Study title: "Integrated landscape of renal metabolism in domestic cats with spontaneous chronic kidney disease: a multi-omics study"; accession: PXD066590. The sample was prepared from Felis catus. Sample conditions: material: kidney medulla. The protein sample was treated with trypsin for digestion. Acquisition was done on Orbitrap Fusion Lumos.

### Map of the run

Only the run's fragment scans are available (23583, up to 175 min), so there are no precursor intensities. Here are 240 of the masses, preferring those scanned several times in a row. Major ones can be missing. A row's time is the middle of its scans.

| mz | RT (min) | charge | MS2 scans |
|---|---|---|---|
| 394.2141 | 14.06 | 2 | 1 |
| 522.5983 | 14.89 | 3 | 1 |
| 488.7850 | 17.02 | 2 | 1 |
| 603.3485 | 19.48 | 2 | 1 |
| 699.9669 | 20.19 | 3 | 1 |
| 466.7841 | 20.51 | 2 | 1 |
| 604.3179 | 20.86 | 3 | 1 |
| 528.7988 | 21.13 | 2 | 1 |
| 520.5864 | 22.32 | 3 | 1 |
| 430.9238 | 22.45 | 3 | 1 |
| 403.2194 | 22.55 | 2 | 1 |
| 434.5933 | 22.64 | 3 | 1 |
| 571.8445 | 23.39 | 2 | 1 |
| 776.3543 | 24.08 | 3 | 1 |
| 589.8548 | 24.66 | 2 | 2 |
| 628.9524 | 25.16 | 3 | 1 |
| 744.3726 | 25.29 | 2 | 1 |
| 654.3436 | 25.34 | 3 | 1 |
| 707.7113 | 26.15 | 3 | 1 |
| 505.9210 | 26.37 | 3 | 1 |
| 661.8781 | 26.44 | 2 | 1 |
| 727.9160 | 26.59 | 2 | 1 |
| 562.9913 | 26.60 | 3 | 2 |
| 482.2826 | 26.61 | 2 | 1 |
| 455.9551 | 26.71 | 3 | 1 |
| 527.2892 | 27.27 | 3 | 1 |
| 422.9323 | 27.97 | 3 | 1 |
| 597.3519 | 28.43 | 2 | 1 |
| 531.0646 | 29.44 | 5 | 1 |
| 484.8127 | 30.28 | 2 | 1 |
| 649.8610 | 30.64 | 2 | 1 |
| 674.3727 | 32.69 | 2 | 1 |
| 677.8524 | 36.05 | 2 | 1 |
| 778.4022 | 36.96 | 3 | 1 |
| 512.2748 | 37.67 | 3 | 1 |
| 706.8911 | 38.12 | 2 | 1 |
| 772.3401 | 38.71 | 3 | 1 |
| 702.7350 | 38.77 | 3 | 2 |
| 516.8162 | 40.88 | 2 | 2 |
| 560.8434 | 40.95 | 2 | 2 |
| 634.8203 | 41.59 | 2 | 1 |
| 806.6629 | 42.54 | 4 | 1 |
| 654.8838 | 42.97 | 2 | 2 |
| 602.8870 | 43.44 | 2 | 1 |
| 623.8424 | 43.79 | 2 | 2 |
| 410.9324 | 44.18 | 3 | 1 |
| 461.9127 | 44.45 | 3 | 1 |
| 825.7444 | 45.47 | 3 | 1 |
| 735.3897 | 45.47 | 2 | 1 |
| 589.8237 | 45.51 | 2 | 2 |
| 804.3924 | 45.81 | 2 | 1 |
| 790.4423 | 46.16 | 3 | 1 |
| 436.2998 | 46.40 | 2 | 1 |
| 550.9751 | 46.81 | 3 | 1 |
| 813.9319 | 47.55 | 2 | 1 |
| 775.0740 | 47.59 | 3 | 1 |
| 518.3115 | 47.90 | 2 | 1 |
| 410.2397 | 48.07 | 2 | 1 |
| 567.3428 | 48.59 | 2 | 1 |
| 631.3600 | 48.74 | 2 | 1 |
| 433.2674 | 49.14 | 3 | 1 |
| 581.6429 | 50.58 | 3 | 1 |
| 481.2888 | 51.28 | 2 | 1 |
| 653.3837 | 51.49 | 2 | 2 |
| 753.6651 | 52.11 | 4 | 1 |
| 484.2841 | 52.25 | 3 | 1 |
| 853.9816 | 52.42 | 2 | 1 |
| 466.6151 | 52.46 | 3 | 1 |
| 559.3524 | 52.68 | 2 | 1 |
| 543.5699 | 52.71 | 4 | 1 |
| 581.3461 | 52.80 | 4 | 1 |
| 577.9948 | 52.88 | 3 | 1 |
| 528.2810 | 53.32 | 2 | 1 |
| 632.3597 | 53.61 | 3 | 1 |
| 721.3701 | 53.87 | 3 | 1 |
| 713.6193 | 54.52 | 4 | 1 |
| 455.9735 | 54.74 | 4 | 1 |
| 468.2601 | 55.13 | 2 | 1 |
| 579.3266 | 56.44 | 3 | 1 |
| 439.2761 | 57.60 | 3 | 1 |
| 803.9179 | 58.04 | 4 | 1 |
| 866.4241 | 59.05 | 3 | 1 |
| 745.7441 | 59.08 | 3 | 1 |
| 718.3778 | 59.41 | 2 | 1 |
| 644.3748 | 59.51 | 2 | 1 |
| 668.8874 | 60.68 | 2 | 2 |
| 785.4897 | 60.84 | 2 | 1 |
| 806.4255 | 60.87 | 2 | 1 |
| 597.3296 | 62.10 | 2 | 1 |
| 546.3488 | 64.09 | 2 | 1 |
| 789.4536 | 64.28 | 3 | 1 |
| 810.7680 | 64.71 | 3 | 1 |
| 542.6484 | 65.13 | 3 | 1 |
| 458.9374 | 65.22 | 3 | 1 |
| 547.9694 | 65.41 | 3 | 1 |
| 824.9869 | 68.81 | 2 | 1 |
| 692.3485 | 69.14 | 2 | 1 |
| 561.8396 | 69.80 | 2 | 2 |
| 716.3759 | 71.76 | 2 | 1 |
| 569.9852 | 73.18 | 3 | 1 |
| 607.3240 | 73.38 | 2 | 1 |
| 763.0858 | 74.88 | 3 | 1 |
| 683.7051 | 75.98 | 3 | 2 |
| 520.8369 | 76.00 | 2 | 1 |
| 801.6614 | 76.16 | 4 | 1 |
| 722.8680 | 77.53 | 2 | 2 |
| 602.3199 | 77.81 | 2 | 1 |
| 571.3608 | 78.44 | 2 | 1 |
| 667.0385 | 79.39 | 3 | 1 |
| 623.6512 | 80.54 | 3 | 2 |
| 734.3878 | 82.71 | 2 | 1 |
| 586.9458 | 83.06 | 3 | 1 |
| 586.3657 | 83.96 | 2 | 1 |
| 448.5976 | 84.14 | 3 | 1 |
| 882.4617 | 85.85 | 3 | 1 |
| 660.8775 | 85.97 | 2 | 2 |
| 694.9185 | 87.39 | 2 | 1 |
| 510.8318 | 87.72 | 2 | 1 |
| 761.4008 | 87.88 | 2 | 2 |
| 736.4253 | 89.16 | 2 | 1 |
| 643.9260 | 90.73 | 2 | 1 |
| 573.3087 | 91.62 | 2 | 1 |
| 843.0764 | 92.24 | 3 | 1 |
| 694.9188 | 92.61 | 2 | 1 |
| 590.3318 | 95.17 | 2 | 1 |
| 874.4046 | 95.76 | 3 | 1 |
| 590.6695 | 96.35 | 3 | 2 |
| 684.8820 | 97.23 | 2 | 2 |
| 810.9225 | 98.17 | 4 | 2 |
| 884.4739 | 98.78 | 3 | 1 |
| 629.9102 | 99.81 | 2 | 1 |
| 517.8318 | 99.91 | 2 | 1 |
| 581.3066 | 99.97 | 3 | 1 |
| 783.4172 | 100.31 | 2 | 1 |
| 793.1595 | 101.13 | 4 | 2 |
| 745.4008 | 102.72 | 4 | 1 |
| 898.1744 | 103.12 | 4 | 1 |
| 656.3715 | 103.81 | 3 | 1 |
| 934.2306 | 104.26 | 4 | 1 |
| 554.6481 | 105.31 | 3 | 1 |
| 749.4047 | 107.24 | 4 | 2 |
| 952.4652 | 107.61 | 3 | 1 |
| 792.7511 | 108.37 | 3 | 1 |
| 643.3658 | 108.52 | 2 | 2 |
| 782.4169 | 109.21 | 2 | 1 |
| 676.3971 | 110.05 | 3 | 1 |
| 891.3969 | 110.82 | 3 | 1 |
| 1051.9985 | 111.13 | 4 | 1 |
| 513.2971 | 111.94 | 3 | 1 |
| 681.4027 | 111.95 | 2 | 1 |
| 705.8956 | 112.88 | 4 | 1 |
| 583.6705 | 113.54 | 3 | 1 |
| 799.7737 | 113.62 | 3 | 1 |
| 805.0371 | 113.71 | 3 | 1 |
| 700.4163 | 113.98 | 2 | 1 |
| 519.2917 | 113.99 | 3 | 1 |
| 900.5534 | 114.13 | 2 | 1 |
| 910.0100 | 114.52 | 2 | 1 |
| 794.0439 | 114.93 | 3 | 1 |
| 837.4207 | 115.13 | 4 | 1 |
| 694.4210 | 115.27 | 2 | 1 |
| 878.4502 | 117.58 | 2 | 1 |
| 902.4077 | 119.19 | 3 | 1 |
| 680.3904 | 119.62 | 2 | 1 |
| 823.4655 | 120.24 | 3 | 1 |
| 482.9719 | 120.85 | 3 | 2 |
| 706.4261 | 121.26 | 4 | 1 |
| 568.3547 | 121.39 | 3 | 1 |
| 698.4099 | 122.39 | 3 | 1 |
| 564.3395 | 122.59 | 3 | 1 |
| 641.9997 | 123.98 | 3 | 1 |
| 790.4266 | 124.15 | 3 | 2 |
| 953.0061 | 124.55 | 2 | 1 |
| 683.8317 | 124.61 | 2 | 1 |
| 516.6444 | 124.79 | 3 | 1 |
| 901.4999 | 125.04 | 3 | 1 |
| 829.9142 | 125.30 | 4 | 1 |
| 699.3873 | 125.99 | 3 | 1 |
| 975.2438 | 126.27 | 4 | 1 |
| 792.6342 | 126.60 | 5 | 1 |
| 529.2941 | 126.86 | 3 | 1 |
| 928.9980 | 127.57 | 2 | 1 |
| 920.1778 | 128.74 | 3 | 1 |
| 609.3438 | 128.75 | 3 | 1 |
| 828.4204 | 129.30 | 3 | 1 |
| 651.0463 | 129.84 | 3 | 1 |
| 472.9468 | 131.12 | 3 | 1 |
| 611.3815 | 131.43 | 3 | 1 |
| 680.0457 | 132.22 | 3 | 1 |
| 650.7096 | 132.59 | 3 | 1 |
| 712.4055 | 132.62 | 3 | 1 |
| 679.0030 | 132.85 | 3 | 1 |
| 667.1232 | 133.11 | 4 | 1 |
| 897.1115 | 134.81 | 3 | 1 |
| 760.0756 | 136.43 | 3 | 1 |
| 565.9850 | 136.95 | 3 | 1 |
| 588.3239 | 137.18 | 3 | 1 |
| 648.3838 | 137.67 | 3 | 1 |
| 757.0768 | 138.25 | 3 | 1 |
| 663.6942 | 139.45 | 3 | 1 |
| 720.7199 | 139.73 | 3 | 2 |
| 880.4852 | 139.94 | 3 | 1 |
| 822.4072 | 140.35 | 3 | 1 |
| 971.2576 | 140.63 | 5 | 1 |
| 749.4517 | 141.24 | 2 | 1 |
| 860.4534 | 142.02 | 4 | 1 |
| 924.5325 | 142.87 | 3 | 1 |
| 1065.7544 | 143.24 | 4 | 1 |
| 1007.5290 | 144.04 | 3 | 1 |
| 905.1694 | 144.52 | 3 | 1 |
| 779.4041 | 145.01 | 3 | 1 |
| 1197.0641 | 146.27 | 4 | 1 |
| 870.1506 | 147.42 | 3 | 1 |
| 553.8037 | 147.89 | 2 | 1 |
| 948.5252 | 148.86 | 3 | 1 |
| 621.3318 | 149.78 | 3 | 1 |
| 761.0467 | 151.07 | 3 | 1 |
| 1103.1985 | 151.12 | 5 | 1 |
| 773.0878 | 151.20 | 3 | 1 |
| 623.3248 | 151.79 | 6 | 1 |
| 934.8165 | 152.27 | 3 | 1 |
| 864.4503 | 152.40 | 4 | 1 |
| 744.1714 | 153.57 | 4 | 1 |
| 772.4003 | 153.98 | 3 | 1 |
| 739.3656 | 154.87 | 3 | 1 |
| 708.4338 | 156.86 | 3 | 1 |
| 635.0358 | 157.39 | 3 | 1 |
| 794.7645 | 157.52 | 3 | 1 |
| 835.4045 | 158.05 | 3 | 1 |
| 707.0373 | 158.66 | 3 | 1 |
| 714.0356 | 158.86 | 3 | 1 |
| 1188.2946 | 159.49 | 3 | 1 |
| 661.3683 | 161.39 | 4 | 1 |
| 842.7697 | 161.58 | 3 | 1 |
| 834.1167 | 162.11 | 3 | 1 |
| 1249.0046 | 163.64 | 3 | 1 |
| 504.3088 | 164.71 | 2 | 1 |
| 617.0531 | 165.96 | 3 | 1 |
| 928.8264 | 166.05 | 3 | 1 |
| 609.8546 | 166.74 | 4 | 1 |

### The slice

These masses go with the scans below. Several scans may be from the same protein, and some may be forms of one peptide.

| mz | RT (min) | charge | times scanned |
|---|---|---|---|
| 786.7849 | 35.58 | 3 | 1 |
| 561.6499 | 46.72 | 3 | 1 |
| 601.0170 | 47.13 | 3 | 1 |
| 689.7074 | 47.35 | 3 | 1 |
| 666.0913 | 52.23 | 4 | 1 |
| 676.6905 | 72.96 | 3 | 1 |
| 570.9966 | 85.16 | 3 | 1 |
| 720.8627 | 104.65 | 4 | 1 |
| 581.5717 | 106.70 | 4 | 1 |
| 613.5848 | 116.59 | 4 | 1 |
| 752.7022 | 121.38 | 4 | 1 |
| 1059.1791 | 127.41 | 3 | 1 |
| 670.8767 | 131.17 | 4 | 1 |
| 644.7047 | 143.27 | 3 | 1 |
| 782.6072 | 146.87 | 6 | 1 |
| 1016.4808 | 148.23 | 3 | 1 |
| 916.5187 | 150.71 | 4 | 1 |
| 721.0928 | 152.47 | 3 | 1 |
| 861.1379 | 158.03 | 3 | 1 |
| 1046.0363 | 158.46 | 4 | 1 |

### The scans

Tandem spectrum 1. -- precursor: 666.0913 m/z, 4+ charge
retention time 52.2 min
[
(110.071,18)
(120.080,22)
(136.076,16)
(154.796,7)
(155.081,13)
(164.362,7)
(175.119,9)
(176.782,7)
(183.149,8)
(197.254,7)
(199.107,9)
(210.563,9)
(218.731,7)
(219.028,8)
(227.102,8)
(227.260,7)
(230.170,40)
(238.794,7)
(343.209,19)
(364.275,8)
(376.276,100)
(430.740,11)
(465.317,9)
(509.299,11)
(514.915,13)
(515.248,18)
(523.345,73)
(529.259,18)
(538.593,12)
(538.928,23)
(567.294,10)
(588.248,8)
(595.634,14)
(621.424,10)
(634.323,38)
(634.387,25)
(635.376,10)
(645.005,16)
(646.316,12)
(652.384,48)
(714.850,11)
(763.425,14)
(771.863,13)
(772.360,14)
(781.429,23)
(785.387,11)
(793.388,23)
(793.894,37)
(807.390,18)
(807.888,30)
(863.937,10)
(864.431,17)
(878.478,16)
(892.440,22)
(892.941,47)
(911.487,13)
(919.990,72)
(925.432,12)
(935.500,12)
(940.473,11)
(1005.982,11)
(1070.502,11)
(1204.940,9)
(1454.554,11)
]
Call: ASFNHFDK(tmt)DHGGALGPEEFK(tmt)
Chance of being right: 0.99
From: Actinin alpha 4 (ACTN4, A0ABI8AA22)
Marked peaks: y1 at 376.276, y2 at 523.345, y3 at 652.384, y4 at 781.429, y5 at 878.478, y6 at 935.500, b9++ at 646.316, b10++ at 714.850, b12++ at 771.863, b12+++ at 514.915, b13++ at 807.390, b13+++ at 538.593, b14++ at 863.937, b15++ at 892.440, y3-H2O at 634.387, y4-H2O at 763.425, y5-H2O++ at 430.740, Imm-H at 110.071, Imm-F at 120.080, intact tag at 230.170, b12+++ iso1 at 515.248, b13+++ iso1 at 538.928, b12++ iso1 at 772.360, b13++ iso1 at 807.888, b15++ iso1 at 892.941

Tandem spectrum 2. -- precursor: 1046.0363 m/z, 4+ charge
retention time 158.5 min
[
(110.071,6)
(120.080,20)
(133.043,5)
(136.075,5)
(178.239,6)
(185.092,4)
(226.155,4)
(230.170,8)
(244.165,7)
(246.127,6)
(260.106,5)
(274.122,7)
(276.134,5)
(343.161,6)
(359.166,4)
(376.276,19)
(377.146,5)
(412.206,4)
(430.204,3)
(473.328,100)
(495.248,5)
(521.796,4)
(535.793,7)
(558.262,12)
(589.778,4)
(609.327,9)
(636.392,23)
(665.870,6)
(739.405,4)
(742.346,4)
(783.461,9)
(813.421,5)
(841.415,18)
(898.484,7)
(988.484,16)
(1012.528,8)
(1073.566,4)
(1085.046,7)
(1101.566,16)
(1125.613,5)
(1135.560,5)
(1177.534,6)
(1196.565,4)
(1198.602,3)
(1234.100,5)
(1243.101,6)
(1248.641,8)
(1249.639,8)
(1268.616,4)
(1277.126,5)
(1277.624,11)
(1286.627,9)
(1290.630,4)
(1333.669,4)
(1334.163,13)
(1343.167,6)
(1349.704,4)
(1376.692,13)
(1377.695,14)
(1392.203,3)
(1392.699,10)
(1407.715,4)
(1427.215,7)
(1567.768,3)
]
Call: RSDAQPSVFLFQPSLDELHTGSASIVC(cam)ILNDFYPK(tmt)
Chance of being right: 0.99
From: Ig kappa chain (A0A291NH05)
Marked peaks: y1 at 376.276, y2 at 473.328, y3 at 636.392, y4 at 783.461, y5 at 898.484, y6 at 1012.528, y7 at 1125.613, b3 at 359.166, b4 at 430.204, b5 at 558.262, b7 at 742.346, b8 at 841.415, b9 at 988.484, b10 at 1101.566, b11 at 1248.641, b12 at 1376.692, b26++ at 1392.203, b8-H2O++ at 412.206, b23-NH3++ at 1234.100, b24-H2O++ at 1277.126, b24-NH3++ at 1277.624, b25-H2O++ at 1333.669, b25-NH3++ at 1334.163, a8 at 813.421, a10 at 1073.566, int PS at 185.092, int C(cam)I-CO at 246.127, int VC(cam) at 260.106, int C(cam)I at 274.122, int FQ at 276.134, int LND at 343.161, int NDF at 377.146, Imm-H at 110.071, Imm-F at 120.080, Imm-C(cam) at 133.043, Imm-Y at 136.075, intact tag at 230.170, b11 iso1 at 1249.639, b12 iso1 at 1377.695, b26++ iso1 at 1392.699

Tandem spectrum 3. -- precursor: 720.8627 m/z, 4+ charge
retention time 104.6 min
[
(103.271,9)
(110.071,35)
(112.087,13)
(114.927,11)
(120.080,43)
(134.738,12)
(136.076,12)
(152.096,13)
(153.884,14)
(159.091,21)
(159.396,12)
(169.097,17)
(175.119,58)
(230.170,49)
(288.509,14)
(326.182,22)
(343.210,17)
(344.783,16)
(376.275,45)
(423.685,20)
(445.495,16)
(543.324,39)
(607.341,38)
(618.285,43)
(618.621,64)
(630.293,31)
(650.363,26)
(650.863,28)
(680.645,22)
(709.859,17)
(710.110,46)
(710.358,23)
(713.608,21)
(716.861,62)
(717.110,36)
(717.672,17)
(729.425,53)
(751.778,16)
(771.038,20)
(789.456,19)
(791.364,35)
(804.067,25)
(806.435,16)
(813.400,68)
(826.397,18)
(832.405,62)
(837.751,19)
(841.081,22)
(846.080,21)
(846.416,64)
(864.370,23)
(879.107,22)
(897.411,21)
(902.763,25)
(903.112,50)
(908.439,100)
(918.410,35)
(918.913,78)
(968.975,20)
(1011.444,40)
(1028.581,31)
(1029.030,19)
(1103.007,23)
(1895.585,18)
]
Call: (tmt)-DSQC(cam)SGFIERGDRDWISVVTPAR
Chance of being right: 0.90
From: Uromodulin (UMOD, A0ABI7Z939)
Marked peaks: y1 at 175.119, y3 at 343.210, y5 at 543.324, y7 at 729.425, y9 at 1028.581, y11++ at 650.363, y22+++ at 846.080, b6 at 864.370, b7 at 1011.444, b12++ at 791.364, b14+++ at 618.285, b21+++ at 879.107, b22+++ at 902.763, y3-NH3 at 326.182, y18-NH3++ at 1029.030, b14-NH3++ at 918.410, Imm-R-NH3 at 112.087, Imm-F at 120.080, Imm-W at 159.091, intact tag at 230.170, b14+++ iso1 at 618.621, y11++ iso1 at 650.863

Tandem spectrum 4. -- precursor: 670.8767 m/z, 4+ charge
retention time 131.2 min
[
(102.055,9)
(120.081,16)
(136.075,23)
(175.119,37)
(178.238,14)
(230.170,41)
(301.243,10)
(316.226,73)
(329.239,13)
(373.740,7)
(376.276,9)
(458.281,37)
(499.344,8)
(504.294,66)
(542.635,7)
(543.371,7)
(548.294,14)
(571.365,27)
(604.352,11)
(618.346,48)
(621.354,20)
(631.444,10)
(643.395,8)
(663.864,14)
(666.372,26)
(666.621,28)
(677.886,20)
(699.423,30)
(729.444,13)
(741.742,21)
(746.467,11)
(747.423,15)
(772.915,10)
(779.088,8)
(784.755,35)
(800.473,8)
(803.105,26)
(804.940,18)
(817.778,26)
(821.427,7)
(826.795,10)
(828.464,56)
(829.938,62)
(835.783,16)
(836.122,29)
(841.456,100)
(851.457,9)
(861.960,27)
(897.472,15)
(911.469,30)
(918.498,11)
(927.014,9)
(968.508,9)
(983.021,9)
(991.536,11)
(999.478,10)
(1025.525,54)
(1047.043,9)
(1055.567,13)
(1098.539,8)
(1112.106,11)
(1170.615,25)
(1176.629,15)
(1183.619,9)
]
Call: (tmt)-VELQELNDRFANYIDK(tmt)VR
Chance of being right: 0.99
From: Vimentin (VIM, A0ABI7YXG4)
Marked peaks: y1 at 175.119, y3 at 631.444, y3++ at 316.226, y4 at 746.467, y4++ at 373.740, y8++ at 604.352, y9++ at 677.886, y10+++ at 504.294, y11+++ at 542.635, y13++ at 927.014, y13+++ at 618.346, y14++ at 991.536, y15++ at 1055.567, y16++ at 1112.106, y16+++ at 741.742, y17++ at 1176.629, y17+++ at 784.755, b1 at 329.239, b2 at 458.281, b3 at 571.365, b4 at 699.423, b5 at 828.464, b8 at 1170.615, b9++ at 663.864, b11++ at 772.915, b12++ at 829.938, b13++ at 911.469, b15++ at 1025.525, b16+++ at 803.105, b17+++ at 836.122, y4-NH3 at 729.444, y10-NH3++ at 747.423, y11-NH3++ at 804.940, y12-NH3++ at 861.960, y13-NH3++ at 918.498, y14-NH3++ at 983.021, y15-NH3++ at 1047.043, b12-NH3++ at 821.427, a1 at 301.243, a3 at 543.371, a5 at 800.473, p-H2O++++ at 666.372, p-NH3++++ at 666.621, Imm-E at 102.055, Imm-F at 120.081, Imm-Y at 136.075, intact tag at 230.170

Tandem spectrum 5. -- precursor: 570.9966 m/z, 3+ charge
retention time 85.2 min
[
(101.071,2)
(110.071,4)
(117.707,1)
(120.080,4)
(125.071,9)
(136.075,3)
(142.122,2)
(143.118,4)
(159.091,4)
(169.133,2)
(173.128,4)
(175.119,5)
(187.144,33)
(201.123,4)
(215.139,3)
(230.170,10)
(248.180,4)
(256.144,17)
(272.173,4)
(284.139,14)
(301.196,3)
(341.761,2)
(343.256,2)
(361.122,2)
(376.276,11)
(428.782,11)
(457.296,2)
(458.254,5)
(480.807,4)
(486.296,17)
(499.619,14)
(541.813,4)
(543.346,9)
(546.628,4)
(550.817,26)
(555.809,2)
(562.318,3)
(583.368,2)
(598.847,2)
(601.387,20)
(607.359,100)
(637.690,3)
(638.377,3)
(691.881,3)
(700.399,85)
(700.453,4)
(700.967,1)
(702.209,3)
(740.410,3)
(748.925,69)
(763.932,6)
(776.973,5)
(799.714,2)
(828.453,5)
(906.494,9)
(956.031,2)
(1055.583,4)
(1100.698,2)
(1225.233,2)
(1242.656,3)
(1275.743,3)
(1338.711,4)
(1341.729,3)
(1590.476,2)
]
Call: TIPWLEDRVPQK(tmt)
Chance of being right: 0.99
From: Actinin alpha 4 (ACTN4, A0ABI8AA22)
Marked peaks: y1 at 376.276, y3 at 601.387, y3++ at 301.196, y4 at 700.453, y5++ at 428.782, y6++ at 486.296, y7++ at 550.817, y8++ at 607.359, y9++ at 700.399, y10++ at 748.925, y10+++ at 499.619, b2 at 215.139, y7-H2O++ at 541.813, y8-NH3++ at 598.847, y9-NH3++ at 691.881, a2 at 187.144, int PW-CO at 256.144, int PW at 284.139, Imm-Q at 101.071, Imm-W at 159.091, intact tag at 230.170

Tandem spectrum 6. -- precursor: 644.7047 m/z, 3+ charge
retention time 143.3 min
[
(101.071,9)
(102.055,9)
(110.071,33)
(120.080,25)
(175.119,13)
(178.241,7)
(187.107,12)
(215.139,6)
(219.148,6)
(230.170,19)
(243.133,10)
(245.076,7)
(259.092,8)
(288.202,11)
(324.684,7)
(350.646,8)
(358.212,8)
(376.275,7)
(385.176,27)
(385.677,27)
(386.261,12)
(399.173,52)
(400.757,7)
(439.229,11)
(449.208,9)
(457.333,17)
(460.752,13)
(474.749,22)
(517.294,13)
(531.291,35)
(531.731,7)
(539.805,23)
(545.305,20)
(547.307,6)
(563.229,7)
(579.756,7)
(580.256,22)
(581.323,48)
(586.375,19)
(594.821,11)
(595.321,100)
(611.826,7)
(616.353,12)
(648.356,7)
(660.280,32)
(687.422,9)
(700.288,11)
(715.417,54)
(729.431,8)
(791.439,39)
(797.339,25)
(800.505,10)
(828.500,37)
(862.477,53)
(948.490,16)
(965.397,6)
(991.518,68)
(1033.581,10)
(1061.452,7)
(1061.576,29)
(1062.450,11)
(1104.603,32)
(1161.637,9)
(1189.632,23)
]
Call: VK(tmt)EEIIEAFVQELR
Chance of being right: 0.99
From: WH1 domain-containing protein (VASP, A0ABI8AJN7)
Marked peaks: y1 at 175.119, y2 at 288.202, y4 at 545.305, y6 at 791.439, y7 at 862.477, y8 at 991.518, y9 at 1104.603, b2 at 457.333, b3 at 586.375, b4 at 715.417, b4++ at 358.212, b5 at 828.500, a4 at 687.422, a5 at 800.505, int K(tmt)EE at 616.353, int K(tmt)EEI at 729.431, Imm-Q at 101.071, Imm-E at 102.055, Imm-F at 120.080, intact tag at 230.170

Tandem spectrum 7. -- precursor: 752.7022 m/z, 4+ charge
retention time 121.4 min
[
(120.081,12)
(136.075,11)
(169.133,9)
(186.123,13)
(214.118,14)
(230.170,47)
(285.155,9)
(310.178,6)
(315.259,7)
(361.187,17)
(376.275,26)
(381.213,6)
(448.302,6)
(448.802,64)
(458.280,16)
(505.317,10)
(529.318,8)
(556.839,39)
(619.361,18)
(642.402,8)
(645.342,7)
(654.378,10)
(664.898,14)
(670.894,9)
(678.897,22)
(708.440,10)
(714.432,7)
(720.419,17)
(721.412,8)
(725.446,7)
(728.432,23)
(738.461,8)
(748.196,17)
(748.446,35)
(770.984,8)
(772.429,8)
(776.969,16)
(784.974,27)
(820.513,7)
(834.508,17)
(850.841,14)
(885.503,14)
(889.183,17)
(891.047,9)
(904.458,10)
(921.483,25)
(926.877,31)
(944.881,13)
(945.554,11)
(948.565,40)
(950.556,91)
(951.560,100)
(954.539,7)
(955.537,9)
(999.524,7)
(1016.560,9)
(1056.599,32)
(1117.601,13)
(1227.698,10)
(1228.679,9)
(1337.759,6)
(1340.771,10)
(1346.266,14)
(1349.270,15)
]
Call: (tmt)-IDALNENK(tmt)VLVLDTDYK(tmt)K(tmt)
Chance of being right: 0.99
From: Beta-lactoglobulin (LGB, P02754, Bos taurus), a common contaminant
Marked peaks: y1 at 376.275, y3++ at 448.802, y5++ at 556.839, y6 at 1227.698, y7 at 1340.771, y7++ at 670.894, y9++ at 776.969, y12+++ at 708.440, y16+++ at 850.841, y17+++ at 889.183, b2 at 458.280, b3 at 529.318, b4 at 642.402, b7 at 999.524, b8++ at 678.897, b9++ at 728.432, b10++ at 784.974, b11++ at 834.508, b12++ at 891.047, b13++ at 948.565, b15++ at 1056.599, a1 at 315.259, p-H2O++++ at 748.196, p-NH3++++ at 748.446, Imm-Y at 136.075, intact tag at 230.170

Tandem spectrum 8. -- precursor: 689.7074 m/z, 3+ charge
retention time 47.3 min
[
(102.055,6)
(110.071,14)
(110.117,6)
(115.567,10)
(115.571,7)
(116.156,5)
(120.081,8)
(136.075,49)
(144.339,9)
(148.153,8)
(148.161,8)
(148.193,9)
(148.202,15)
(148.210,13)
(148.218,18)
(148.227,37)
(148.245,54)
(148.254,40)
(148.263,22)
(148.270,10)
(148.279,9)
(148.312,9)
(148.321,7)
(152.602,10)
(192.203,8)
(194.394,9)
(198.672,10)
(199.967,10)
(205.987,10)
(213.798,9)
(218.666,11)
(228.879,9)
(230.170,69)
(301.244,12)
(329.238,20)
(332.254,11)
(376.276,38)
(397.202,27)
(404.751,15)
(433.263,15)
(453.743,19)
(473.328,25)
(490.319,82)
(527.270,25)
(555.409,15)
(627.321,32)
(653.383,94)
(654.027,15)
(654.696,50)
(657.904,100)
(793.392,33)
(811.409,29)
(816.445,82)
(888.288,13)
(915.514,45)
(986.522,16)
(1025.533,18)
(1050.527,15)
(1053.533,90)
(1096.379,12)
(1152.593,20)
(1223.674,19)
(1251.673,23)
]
Call: VREQNPSIEVVYYNK(tmt)
Chance of being right: 0.99
From: Sidoreflexin (SFXN3, A0ABI7WZG2)
Marked peaks: y1 at 376.276, y2 at 490.319, y3 at 653.383, y4 at 816.445, y5 at 915.514, b5 at 627.321, b7 at 811.409, b9 at 1053.533, b9++ at 527.270, b10 at 1152.593, b11 at 1251.673, b2-NH3++ at 120.081, b7-H2O at 793.392, b7-H2O++ at 397.202, b8-H2O++ at 453.743, a9 at 1025.533, a11 at 1223.674, Imm-E at 102.055, Imm-Y at 136.075, intact tag at 230.170

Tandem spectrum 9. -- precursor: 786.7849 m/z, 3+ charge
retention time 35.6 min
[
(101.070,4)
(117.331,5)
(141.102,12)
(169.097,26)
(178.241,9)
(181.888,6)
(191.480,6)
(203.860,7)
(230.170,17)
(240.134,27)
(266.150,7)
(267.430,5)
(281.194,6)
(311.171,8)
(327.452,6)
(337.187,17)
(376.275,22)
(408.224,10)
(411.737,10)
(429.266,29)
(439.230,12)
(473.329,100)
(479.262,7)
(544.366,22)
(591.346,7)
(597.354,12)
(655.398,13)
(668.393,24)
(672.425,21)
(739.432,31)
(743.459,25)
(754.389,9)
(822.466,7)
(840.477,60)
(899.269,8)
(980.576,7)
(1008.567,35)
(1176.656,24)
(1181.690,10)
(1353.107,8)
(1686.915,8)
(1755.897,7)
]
Call: (tmt)-AQPAAATPAPAPAAAQAQAPK(tmt) picked at isotope +1
Chance of being right: 0.99
From: Large ribosomal subunit protein eL29 (RPL29, A0ABI8A1R0)
Marked peaks: y1 at 376.275, y2 at 473.329, y3 at 544.366, y4 at 672.425, y5 at 743.459, y10 at 1181.690, y10++ at 591.346, b2 at 429.266, b4 at 597.354, b5 at 668.393, b6 at 739.432, b7 at 840.477, b9 at 1008.567, b11 at 1176.656, y4-NH3 at 655.398, b7-H2O at 822.466, a9 at 980.576, int PA-CO at 141.102, int PA at 169.097, int PAA at 240.134, int PAP at 266.150, int PAAA at 311.171, int PAPA at 337.187, int PAPAA at 408.224, int PAAAQ at 439.230, int PAPAAA at 479.262, Imm-Q at 101.070, intact tag at 230.170

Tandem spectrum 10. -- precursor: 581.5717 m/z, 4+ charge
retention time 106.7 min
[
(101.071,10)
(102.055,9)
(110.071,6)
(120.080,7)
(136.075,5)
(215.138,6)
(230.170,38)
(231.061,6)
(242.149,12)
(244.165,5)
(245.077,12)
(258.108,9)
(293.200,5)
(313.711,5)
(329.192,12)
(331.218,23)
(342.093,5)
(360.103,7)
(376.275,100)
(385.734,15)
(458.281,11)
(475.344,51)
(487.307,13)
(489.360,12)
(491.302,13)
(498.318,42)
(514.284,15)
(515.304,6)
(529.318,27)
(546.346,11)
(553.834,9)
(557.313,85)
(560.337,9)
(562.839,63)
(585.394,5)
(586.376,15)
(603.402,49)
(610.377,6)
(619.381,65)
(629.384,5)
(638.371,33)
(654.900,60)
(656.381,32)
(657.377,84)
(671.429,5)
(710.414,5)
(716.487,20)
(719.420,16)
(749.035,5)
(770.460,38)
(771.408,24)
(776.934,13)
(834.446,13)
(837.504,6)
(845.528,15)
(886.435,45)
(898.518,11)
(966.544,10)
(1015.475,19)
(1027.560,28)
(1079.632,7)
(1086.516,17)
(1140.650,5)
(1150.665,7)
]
Call: (tmt)-TPEVDDEALEK(tmt)FDK(tmt)
Chance of being right: 0.99
From: Beta-lactoglobulin (LGB, P02754, Bos taurus), a common contaminant
Marked peaks: y1 at 376.275, y2 at 491.302, y3 at 638.371, y4++ at 498.318, y5++ at 562.839, y6++ at 619.381, y7++ at 654.900, y8++ at 719.420, y9++ at 776.934, y10++ at 834.446, b1 at 331.218, b3 at 557.313, b4 at 656.381, b5 at 771.408, b6 at 886.435, b7 at 1015.475, b8 at 1086.516, y5-H2O++ at 553.834, y6-H2O++ at 610.377, y8-H2O++ at 710.414, a3 at 529.318, int DD at 231.061, int DE at 245.077, int DDE-H2O at 342.093, int DDE at 360.103, int EK(tmt) at 487.307, int ALEK(tmt) at 671.429, Imm-E at 102.055, Imm-F at 120.080, intact tag at 230.170
Further peaks fit a co-eluting peptide: (tmt)-VEAQLQELQVK(tmt), charge 3, m/z 581.69; its peaks: b2 at 458.281, y2 at 475.344, y3 at 603.402, b4 at 657.377, y4 at 716.487, b5 at 770.460, y5 at 845.528, b6 at 898.518, b7 at 1027.560, b8 at 1140.650

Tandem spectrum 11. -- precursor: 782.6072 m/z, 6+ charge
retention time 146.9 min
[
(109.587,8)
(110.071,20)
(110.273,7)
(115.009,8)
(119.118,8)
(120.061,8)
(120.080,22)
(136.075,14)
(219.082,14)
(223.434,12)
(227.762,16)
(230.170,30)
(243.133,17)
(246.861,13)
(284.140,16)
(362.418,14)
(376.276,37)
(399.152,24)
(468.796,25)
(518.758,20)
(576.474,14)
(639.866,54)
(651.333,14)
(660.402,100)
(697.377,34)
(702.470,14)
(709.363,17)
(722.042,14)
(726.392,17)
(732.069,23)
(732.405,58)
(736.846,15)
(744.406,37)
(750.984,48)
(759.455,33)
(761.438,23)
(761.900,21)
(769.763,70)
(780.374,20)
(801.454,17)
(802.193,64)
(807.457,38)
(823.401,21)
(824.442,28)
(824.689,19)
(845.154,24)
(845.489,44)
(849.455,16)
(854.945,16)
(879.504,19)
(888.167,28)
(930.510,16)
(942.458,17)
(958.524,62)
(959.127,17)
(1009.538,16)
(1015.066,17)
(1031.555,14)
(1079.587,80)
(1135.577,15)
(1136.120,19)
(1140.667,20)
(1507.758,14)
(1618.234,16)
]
Call: (tmt)-VYVEELK(tmt)PTPEGDLEILLQK(tmt)WEN(deam)GEC(cam)AQK(tmt)K(tmt)
Chance of being right: 0.85
From: Beta-lactoglobulin (LGB, P02754, Bos taurus), a common contaminant
Marked peaks: y1 at 376.276, y7++ at 639.866, y8++ at 697.377, y9++ at 761.900, y10++ at 854.945, y12+++ at 732.069, y13+++ at 769.763, y14+++ at 807.457, y15+++ at 845.154, y16+++ at 888.167, b5 at 849.455, b7++ at 660.402, b9++ at 759.455, b13++ at 958.524, b14++ at 1015.066, b15++ at 1079.587, b16++ at 1136.120, int EL at 243.133, int PEGD at 399.152, Imm-Y at 136.075, intact tag at 230.170, y12+++ iso1 at 732.405, y15+++ iso1 at 845.489

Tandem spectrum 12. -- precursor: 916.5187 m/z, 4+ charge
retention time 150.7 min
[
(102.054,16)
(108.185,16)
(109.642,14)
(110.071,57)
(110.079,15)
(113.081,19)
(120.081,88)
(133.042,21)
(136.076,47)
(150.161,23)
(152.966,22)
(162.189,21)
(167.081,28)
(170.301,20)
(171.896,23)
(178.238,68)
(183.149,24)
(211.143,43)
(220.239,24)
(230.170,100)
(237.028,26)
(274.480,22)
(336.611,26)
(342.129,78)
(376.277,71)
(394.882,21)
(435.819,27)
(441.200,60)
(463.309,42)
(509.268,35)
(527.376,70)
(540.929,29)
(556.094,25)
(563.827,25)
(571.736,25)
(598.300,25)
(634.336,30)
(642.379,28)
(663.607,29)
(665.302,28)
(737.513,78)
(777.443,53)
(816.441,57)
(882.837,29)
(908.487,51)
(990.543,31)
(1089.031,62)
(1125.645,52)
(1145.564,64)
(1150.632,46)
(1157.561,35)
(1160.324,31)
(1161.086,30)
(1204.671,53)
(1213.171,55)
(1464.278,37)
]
Call: (tmt)-IALPLPNFSSLNLRETNLDSLPLVDTHSK(tmt)
Chance of being right: 0.90
From: Vimentin (VIM, A0ABI7YXG4)
Marked peaks: y1 at 376.277, y2 at 463.309, y5 at 816.441, y8 at 1125.645, y12++ at 777.443, b3 at 527.376, b5 at 737.513, b20++ at 1213.171, Imm-E at 102.054, Imm-H at 110.071, Imm-F at 120.081, intact tag at 230.170

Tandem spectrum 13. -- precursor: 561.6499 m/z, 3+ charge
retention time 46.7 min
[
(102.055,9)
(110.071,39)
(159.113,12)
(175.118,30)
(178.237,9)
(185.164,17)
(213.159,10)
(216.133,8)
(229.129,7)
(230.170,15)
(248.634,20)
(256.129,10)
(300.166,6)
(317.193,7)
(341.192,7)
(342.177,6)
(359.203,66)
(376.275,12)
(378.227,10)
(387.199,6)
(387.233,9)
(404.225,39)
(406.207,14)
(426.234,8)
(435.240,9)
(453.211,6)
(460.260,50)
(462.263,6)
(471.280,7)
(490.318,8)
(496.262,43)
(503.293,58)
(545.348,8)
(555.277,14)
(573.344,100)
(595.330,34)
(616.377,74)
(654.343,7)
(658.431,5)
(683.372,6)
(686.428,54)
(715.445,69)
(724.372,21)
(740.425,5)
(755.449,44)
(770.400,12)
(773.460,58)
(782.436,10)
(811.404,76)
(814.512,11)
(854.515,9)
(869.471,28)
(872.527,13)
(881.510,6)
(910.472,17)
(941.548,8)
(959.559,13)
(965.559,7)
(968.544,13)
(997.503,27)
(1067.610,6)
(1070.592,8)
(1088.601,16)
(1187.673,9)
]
Call: (tmt)-TELISVSEVHPSR
Chance of being right: 0.99
From: Signal transducer and activator of transcription (STAT1, A0ABI7ZKF4)
Marked peaks: y1 at 175.118, y3 at 359.203, y4 at 496.262, y4++ at 248.634, y5 at 595.330, y6 at 724.372, y7 at 811.404, y7++ at 406.207, y8 at 910.472, y9 at 997.503, b2 at 460.260, b3 at 573.344, b4 at 686.428, b5 at 773.460, b6 at 872.527, b7 at 959.559, b8 at 1088.601, b9 at 1187.673, y3-H2O at 341.192, y3-NH3 at 342.177, b5-H2O at 755.449, b6-H2O at 854.515, b7-H2O at 941.548, b8-H2O at 1070.592, a3 at 545.348, a4 at 658.431, int SEVH at 453.211, Imm-E at 102.055, Imm-H at 110.071, intact tag at 230.170

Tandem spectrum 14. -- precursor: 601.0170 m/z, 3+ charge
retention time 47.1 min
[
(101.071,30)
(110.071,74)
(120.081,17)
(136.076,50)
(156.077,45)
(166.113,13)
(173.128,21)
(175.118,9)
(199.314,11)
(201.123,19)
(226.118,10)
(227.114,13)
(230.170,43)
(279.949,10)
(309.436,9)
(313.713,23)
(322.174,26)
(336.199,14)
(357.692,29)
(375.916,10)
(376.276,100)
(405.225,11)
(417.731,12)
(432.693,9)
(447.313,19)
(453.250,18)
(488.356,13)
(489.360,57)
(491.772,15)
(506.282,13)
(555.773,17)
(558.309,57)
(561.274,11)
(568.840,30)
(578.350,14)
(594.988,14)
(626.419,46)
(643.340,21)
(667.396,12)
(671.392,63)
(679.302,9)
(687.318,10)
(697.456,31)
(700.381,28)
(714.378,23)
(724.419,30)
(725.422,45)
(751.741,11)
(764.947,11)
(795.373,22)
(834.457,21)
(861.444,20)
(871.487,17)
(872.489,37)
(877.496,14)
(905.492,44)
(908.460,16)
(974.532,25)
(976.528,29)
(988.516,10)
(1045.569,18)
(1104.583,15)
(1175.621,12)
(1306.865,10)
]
Call: (tmt)-EAQLYAAQAHLK(tmt)
Chance of being right: 0.99
From: Nuclear autoantigenic sperm protein (NASP, A0ABI8A0V1)
Marked peaks: y1 at 376.276, y2 at 489.360, y3 at 626.419, y3++ at 313.713, y4 at 697.456, b3 at 558.309, b4 at 671.392, b5 at 834.457, b6 at 905.492, b7 at 976.528, b8 at 1104.583, b9 at 1175.621, a6 at 877.496, Imm-Q at 101.071, Imm-H at 110.071, Imm-Y at 136.076, intact tag at 230.170

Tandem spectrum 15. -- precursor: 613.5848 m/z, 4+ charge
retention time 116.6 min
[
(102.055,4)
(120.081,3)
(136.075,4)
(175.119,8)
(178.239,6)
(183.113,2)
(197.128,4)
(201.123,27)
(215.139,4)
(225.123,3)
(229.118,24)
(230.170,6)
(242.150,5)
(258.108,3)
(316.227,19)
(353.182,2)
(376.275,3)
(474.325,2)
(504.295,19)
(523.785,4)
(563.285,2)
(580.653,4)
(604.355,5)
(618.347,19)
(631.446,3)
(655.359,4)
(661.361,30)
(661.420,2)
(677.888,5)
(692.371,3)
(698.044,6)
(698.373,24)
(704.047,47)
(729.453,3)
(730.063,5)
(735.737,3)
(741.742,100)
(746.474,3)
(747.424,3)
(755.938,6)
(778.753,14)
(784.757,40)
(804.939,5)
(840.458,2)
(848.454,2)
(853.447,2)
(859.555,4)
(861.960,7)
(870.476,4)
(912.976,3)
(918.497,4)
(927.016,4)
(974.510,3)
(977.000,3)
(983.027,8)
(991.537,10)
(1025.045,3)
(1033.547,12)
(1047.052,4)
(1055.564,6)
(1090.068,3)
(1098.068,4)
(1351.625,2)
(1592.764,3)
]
Against scan 4, this peptide measures about 229.17 Da lighter. The peaks in common include that scan's y9++, y10+++, y13++, y13+++, y14++, y15++, y16+++ and y17+++. Shifted by that mass: scan 4's b2 to 229.118.
Call: VELQELNDRFANYIDK(tmt)VR
Chance of being right: 0.99
From: Vimentin (VIM, A0ABI7YXG4)
Marked peaks: y1 at 175.119, y3 at 631.446, y3++ at 316.227, y4 at 746.474, y5 at 859.555, y8++ at 604.355, y9++ at 677.888, y10++ at 755.938, y10+++ at 504.295, y12++ at 870.476, y12+++ at 580.653, y13++ at 927.016, y13+++ at 618.347, y14++ at 991.537, y14+++ at 661.361, y15++ at 1055.564, y15+++ at 704.047, y16+++ at 741.742, y17+++ at 784.757, b2 at 229.118, b13 at 1592.764, y4-NH3 at 729.453, y10-NH3++ at 747.424, y11-NH3++ at 804.939, y12-NH3++ at 861.960, y13-NH3++ at 918.497, y14-NH3++ at 983.027, y15-NH3++ at 1047.052, a2 at 201.123, int LQ at 242.150, int QE at 258.108, Imm-E at 102.055, Imm-F at 120.081, Imm-Y at 136.075, intact tag at 230.170

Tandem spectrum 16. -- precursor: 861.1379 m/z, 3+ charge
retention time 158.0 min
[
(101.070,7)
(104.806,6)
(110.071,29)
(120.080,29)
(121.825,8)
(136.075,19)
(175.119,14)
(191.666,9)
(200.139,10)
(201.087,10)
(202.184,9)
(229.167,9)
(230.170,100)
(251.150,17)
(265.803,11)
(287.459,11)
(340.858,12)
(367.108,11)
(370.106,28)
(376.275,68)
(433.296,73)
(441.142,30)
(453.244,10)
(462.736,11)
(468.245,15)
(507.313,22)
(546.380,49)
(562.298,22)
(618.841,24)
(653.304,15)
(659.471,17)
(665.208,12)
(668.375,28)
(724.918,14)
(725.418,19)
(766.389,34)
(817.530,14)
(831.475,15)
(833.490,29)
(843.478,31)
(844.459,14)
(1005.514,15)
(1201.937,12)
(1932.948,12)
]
Call: HLVMGDIPAAVNAFQEAASLLGK(tmt)
Chance of being right: 0.90
From: Nuclear autoantigenic sperm protein (NASP, A0ABI8A0V1)
Marked peaks: y1 at 376.275, y2 at 433.296, y3 at 546.380, y4 at 659.471, y6 at 817.530, b2 at 251.150, b6 at 653.304, b7 at 766.389, b10 at 1005.514, int PAAVN at 453.244, Imm-Q at 101.070, Imm-H at 110.071, Imm-F at 120.080, intact tag at 230.170

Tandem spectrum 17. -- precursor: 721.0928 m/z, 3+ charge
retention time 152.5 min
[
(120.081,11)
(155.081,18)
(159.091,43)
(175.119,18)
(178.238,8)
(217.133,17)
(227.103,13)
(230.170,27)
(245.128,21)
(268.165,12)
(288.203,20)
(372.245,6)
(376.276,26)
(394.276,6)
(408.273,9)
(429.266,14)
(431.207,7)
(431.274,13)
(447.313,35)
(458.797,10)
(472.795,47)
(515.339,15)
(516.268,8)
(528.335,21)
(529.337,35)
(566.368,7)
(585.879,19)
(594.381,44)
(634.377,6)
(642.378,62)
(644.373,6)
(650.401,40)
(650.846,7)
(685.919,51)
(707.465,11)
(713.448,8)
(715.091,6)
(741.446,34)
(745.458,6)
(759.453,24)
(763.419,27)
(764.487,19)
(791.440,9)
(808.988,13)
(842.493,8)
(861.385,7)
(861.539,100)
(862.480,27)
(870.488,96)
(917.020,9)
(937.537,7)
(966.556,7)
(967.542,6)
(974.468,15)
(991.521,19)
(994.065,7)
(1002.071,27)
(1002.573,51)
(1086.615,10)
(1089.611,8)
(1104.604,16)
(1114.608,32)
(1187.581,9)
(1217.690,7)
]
Against scan 6, this peptide measures about 229.16 Da heavier. Recurring here: that scan's y1, y2, y6, y7, y8 and y9. Shifted by that mass, divided by the ion's charge: scan 6's b4++ to 472.795.
Call: (tmt)-VK(tmt)EEIIEAFVQELR
Chance of being right: 0.99
From: WH1 domain-containing protein (VASP, A0ABI8AJN7)
Marked peaks: y1 at 175.119, y2 at 288.203, y5 at 644.373, y6 at 791.440, y7 at 862.480, y8 at 991.521, y9 at 1104.604, y10 at 1217.690, y13++ at 917.020, b3++ at 408.273, b4++ at 472.795, b5++ at 529.337, b6++ at 585.879, b7++ at 650.401, b8++ at 685.919, b9++ at 759.453, b10++ at 808.988, b12++ at 937.537, p-H2O+++ at 715.091, Imm-F at 120.081, intact tag at 230.170
Further peaks fit a co-eluting peptide: (tmt)-AAGVNVEPFWPGLFAK(tmt), charge 3, m/z 721.08; its peaks: b2 at 372.245, y1 at 376.276, b3 at 429.266, y2 at 447.313, b4 at 528.335, y3 at 594.381, b5 at 642.378, y4 at 707.465, b6 at 741.446, y5 at 764.487, y6 at 861.539, b7 at 870.488, b8 at 967.542, b9 at 1114.608

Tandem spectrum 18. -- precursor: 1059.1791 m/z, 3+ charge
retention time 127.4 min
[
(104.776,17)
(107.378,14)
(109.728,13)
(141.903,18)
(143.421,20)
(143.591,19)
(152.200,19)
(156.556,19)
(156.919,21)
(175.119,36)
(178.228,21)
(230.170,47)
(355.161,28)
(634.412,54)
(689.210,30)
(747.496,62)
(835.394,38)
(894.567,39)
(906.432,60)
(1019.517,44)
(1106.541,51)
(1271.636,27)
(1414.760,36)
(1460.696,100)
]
Call: K(tmt)YLLFC(cam)MENSAEPEQSLAC(cam)QC(cam)LVR
Chance of being right: 0.70
Could also be: (tmt)-KYLLFC(cam)MENSAEPEQSLAC(cam)QC(cam)LVR 0.15
The fragments leave the site open.
From: Beta-lactoglobulin (LGB, P02754, Bos taurus), a common contaminant
Marked peaks (best match): y1 at 175.119, y6 at 835.394, y7 at 906.432, y8 at 1019.517, y9 at 1106.541, y12 at 1460.696, b3 at 634.412, b4 at 747.496, b5 at 894.567, int PEQ at 355.161, intact tag at 230.170

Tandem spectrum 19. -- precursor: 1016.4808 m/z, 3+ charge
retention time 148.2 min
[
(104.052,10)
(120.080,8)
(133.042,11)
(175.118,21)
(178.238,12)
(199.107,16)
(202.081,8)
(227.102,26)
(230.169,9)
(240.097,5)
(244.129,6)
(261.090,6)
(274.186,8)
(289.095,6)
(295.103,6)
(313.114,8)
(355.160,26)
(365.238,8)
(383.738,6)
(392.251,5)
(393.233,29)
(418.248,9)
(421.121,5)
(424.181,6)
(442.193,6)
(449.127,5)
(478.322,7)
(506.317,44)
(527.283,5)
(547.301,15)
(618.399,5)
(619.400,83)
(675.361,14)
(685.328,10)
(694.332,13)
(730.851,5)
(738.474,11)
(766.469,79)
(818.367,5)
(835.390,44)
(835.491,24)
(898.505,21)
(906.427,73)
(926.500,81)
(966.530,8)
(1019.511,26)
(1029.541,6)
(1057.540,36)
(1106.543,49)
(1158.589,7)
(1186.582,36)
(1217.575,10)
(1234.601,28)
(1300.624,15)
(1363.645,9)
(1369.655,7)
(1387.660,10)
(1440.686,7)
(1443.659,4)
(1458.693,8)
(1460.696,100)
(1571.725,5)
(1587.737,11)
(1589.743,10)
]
Call: (tmt)-YLLFC(cam)MENSAEPEQSLAC(cam)QC(cam)LVR
Chance of being right: 0.99
From: Beta-lactoglobulin (LGB, P02754, Bos taurus), a common contaminant
Marked peaks: y1 at 175.118, y2 at 274.186, y4 at 547.301, y5 at 675.361, y6 at 835.390, y7 at 906.427, y8 at 1019.511, y9 at 1106.543, y10 at 1234.601, y11 at 1363.645, y12 at 1460.696, y12++ at 730.851, y13 at 1589.743, b1 at 393.233, b2 at 506.317, b3 at 619.400, b4 at 766.469, b5 at 926.500, b6 at 1057.540, b7 at 1186.582, b8 at 1300.624, b9 at 1387.660, b10 at 1458.693, b11 at 1587.737, y6-NH3 at 818.367, y10-NH3 at 1217.575, y12-NH3 at 1443.659, y13-H2O at 1571.725, b9-H2O at 1369.655, b10-H2O at 1440.686, a1 at 365.238, a2 at 478.322, a4 at 738.474, a5 at 898.505, a6 at 1029.541, a7 at 1158.589, int EP-CO at 199.107, int NS at 202.081, int EP at 227.102, int ME at 261.090, int C(cam)Q at 289.095, int PEQ at 355.160, int C(cam)ME at 421.121, int PEQS at 442.193, int C(cam)QC(cam) at 449.127, Imm-M at 104.052, Imm-F at 120.080, Imm-C(cam) at 133.042, intact tag at 230.169

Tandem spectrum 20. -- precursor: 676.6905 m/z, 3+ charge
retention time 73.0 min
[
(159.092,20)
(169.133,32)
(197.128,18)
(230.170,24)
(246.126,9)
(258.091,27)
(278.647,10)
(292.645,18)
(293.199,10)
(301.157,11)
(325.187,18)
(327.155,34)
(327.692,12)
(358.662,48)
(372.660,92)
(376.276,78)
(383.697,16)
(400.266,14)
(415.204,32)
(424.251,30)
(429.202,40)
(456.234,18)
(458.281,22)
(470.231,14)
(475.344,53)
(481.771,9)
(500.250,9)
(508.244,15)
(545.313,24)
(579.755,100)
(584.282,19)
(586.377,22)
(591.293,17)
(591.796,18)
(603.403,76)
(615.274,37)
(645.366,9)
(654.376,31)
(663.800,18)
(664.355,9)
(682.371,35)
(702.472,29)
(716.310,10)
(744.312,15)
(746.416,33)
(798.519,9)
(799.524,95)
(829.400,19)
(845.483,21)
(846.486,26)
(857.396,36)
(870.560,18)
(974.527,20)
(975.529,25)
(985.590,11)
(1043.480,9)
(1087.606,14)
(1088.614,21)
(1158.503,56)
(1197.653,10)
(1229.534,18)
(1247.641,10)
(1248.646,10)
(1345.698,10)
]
Call: (tmt)-GHC(cam)C(cam)LWDAPVQVK(tmt)
Chance of being right: 0.99
From: Uromodulin (UMOD, A0ABI7Z939)
Marked peaks: y1 at 376.276, y2 at 475.344, y3 at 603.403, y4 at 702.472, y5 at 799.524, y5++ at 400.266, y6 at 870.560, y7 at 985.590, b2 at 424.251, b3 at 584.282, b3++ at 292.645, b4 at 744.312, b4++ at 372.660, b5 at 857.396, b5++ at 429.202, b6 at 1043.480, b7 at 1158.503, b7++ at 579.755, b8 at 1229.534, b8++ at 615.274, b9++ at 663.800, y3-NH3 at 586.377, a5 at 829.400, int PV-CO at 169.133, int PV at 197.128, int PVQ at 325.187, Imm-W at 159.092, intact tag at 230.170
Further peaks fit a co-eluting peptide: (tmt)-LDSHPC(cam)LEVTAASLQR, charge 3, m/z 676.02; its peaks: b2 at 458.281, b3 at 545.313, y6 at 645.366, b4 at 682.371, y7 at 746.416, y8 at 845.483, y9 at 974.527, y10 at 1087.606, y11 at 1247.641

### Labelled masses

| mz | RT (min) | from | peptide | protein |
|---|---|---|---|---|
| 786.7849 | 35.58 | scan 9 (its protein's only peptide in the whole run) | (tmt)-AQPAAATPAPAPAAAQAQAPK(tmt) picked at isotope +1 | RPL29 (rests on one peptide) |
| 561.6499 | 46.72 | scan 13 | (tmt)-TELISVSEVHPSR | STAT1 |
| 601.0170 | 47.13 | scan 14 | (tmt)-EAQLYAAQAHLK(tmt) | NASP |
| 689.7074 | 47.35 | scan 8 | VREQNPSIEVVYYNK(tmt) | SFXN3 |
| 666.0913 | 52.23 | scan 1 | ASFNHFDK(tmt)DHGGALGPEEFK(tmt) | ACTN4 |
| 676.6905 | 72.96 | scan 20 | (tmt)-GHC(cam)C(cam)LWDAPVQVK(tmt) | UMOD |
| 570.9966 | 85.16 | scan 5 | TIPWLEDRVPQK(tmt) | ACTN4 |
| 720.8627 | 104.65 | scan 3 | (tmt)-DSQC(cam)SGFIERGDRDWISVVTPAR | UMOD |
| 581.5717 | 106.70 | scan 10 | (tmt)-TPEVDDEALEK(tmt)FDK(tmt) | LGB of Bos taurus, a contaminant |
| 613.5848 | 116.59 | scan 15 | VELQELNDRFANYIDK(tmt)VR | VIM |
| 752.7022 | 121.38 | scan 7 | (tmt)-IDALNENK(tmt)VLVLDTDYK(tmt)K(tmt) | LGB of Bos taurus, a contaminant |
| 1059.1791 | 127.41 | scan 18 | K(tmt)YLLFC(cam)MENSAEPEQSLAC(cam)QC(cam)LVR (site uncertain) | LGB of Bos taurus, a contaminant |
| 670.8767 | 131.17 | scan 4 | (tmt)-VELQELNDRFANYIDK(tmt)VR | VIM |
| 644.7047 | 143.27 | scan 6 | VK(tmt)EEIIEAFVQELR | VASP |
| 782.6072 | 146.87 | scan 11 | (tmt)-VYVEELK(tmt)PTPEGDLEILLQK(tmt)WEN(deam)GEC(cam)AQK(tmt)K(tmt) | LGB of Bos taurus, a contaminant |
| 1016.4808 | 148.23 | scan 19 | (tmt)-YLLFC(cam)MENSAEPEQSLAC(cam)QC(cam)LVR | LGB of Bos taurus, a contaminant |
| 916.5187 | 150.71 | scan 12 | (tmt)-IALPLPNFSSLNLRETNLDSLPLVDTHSK(tmt) | VIM |
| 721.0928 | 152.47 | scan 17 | (tmt)-VK(tmt)EEIIEAFVQELR | VASP |
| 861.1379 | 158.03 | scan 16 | HLVMGDIPAAVNAFQEAASLLGK(tmt) | NASP |
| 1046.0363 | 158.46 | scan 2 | RSDAQPSVFLFQPSLDELHTGSASIVC(cam)ILNDFYPK(tmt) | Ig kappa chain (A0A291NH05) |

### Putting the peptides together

- Scans 1 and 5: 2 peptides of Actinin alpha 4 (ACTN4, A0ABI8AA22). These scans cover residues 425-436 and 885-904 of its 1078 residues.
- Scans 3 and 20: 2 peptides of Uromodulin (UMOD, A0ABI7Z939). These scans cover residues 255-267 and 364-386 of its 642 residues.
- Scans 4, 12 and 15: 2 peptides of Vimentin (VIM, A0ABI7YXG4). These scans cover residues 105-122 and 411-439 of its 466 residues.
- Scans 7, 10, 11, 18 and 19: 5 peptides of Beta-lactoglobulin (LGB, P02754, Bos taurus), a common contaminant. These scans cover residues 57-86 and 100-154 of its 178 residues.
- Scans 14 and 16: 2 peptides of Nuclear autoantigenic sperm protein (NASP, A0ABI8A0V1). These scans cover residues 54-76 and 538-549 of its 790 residues.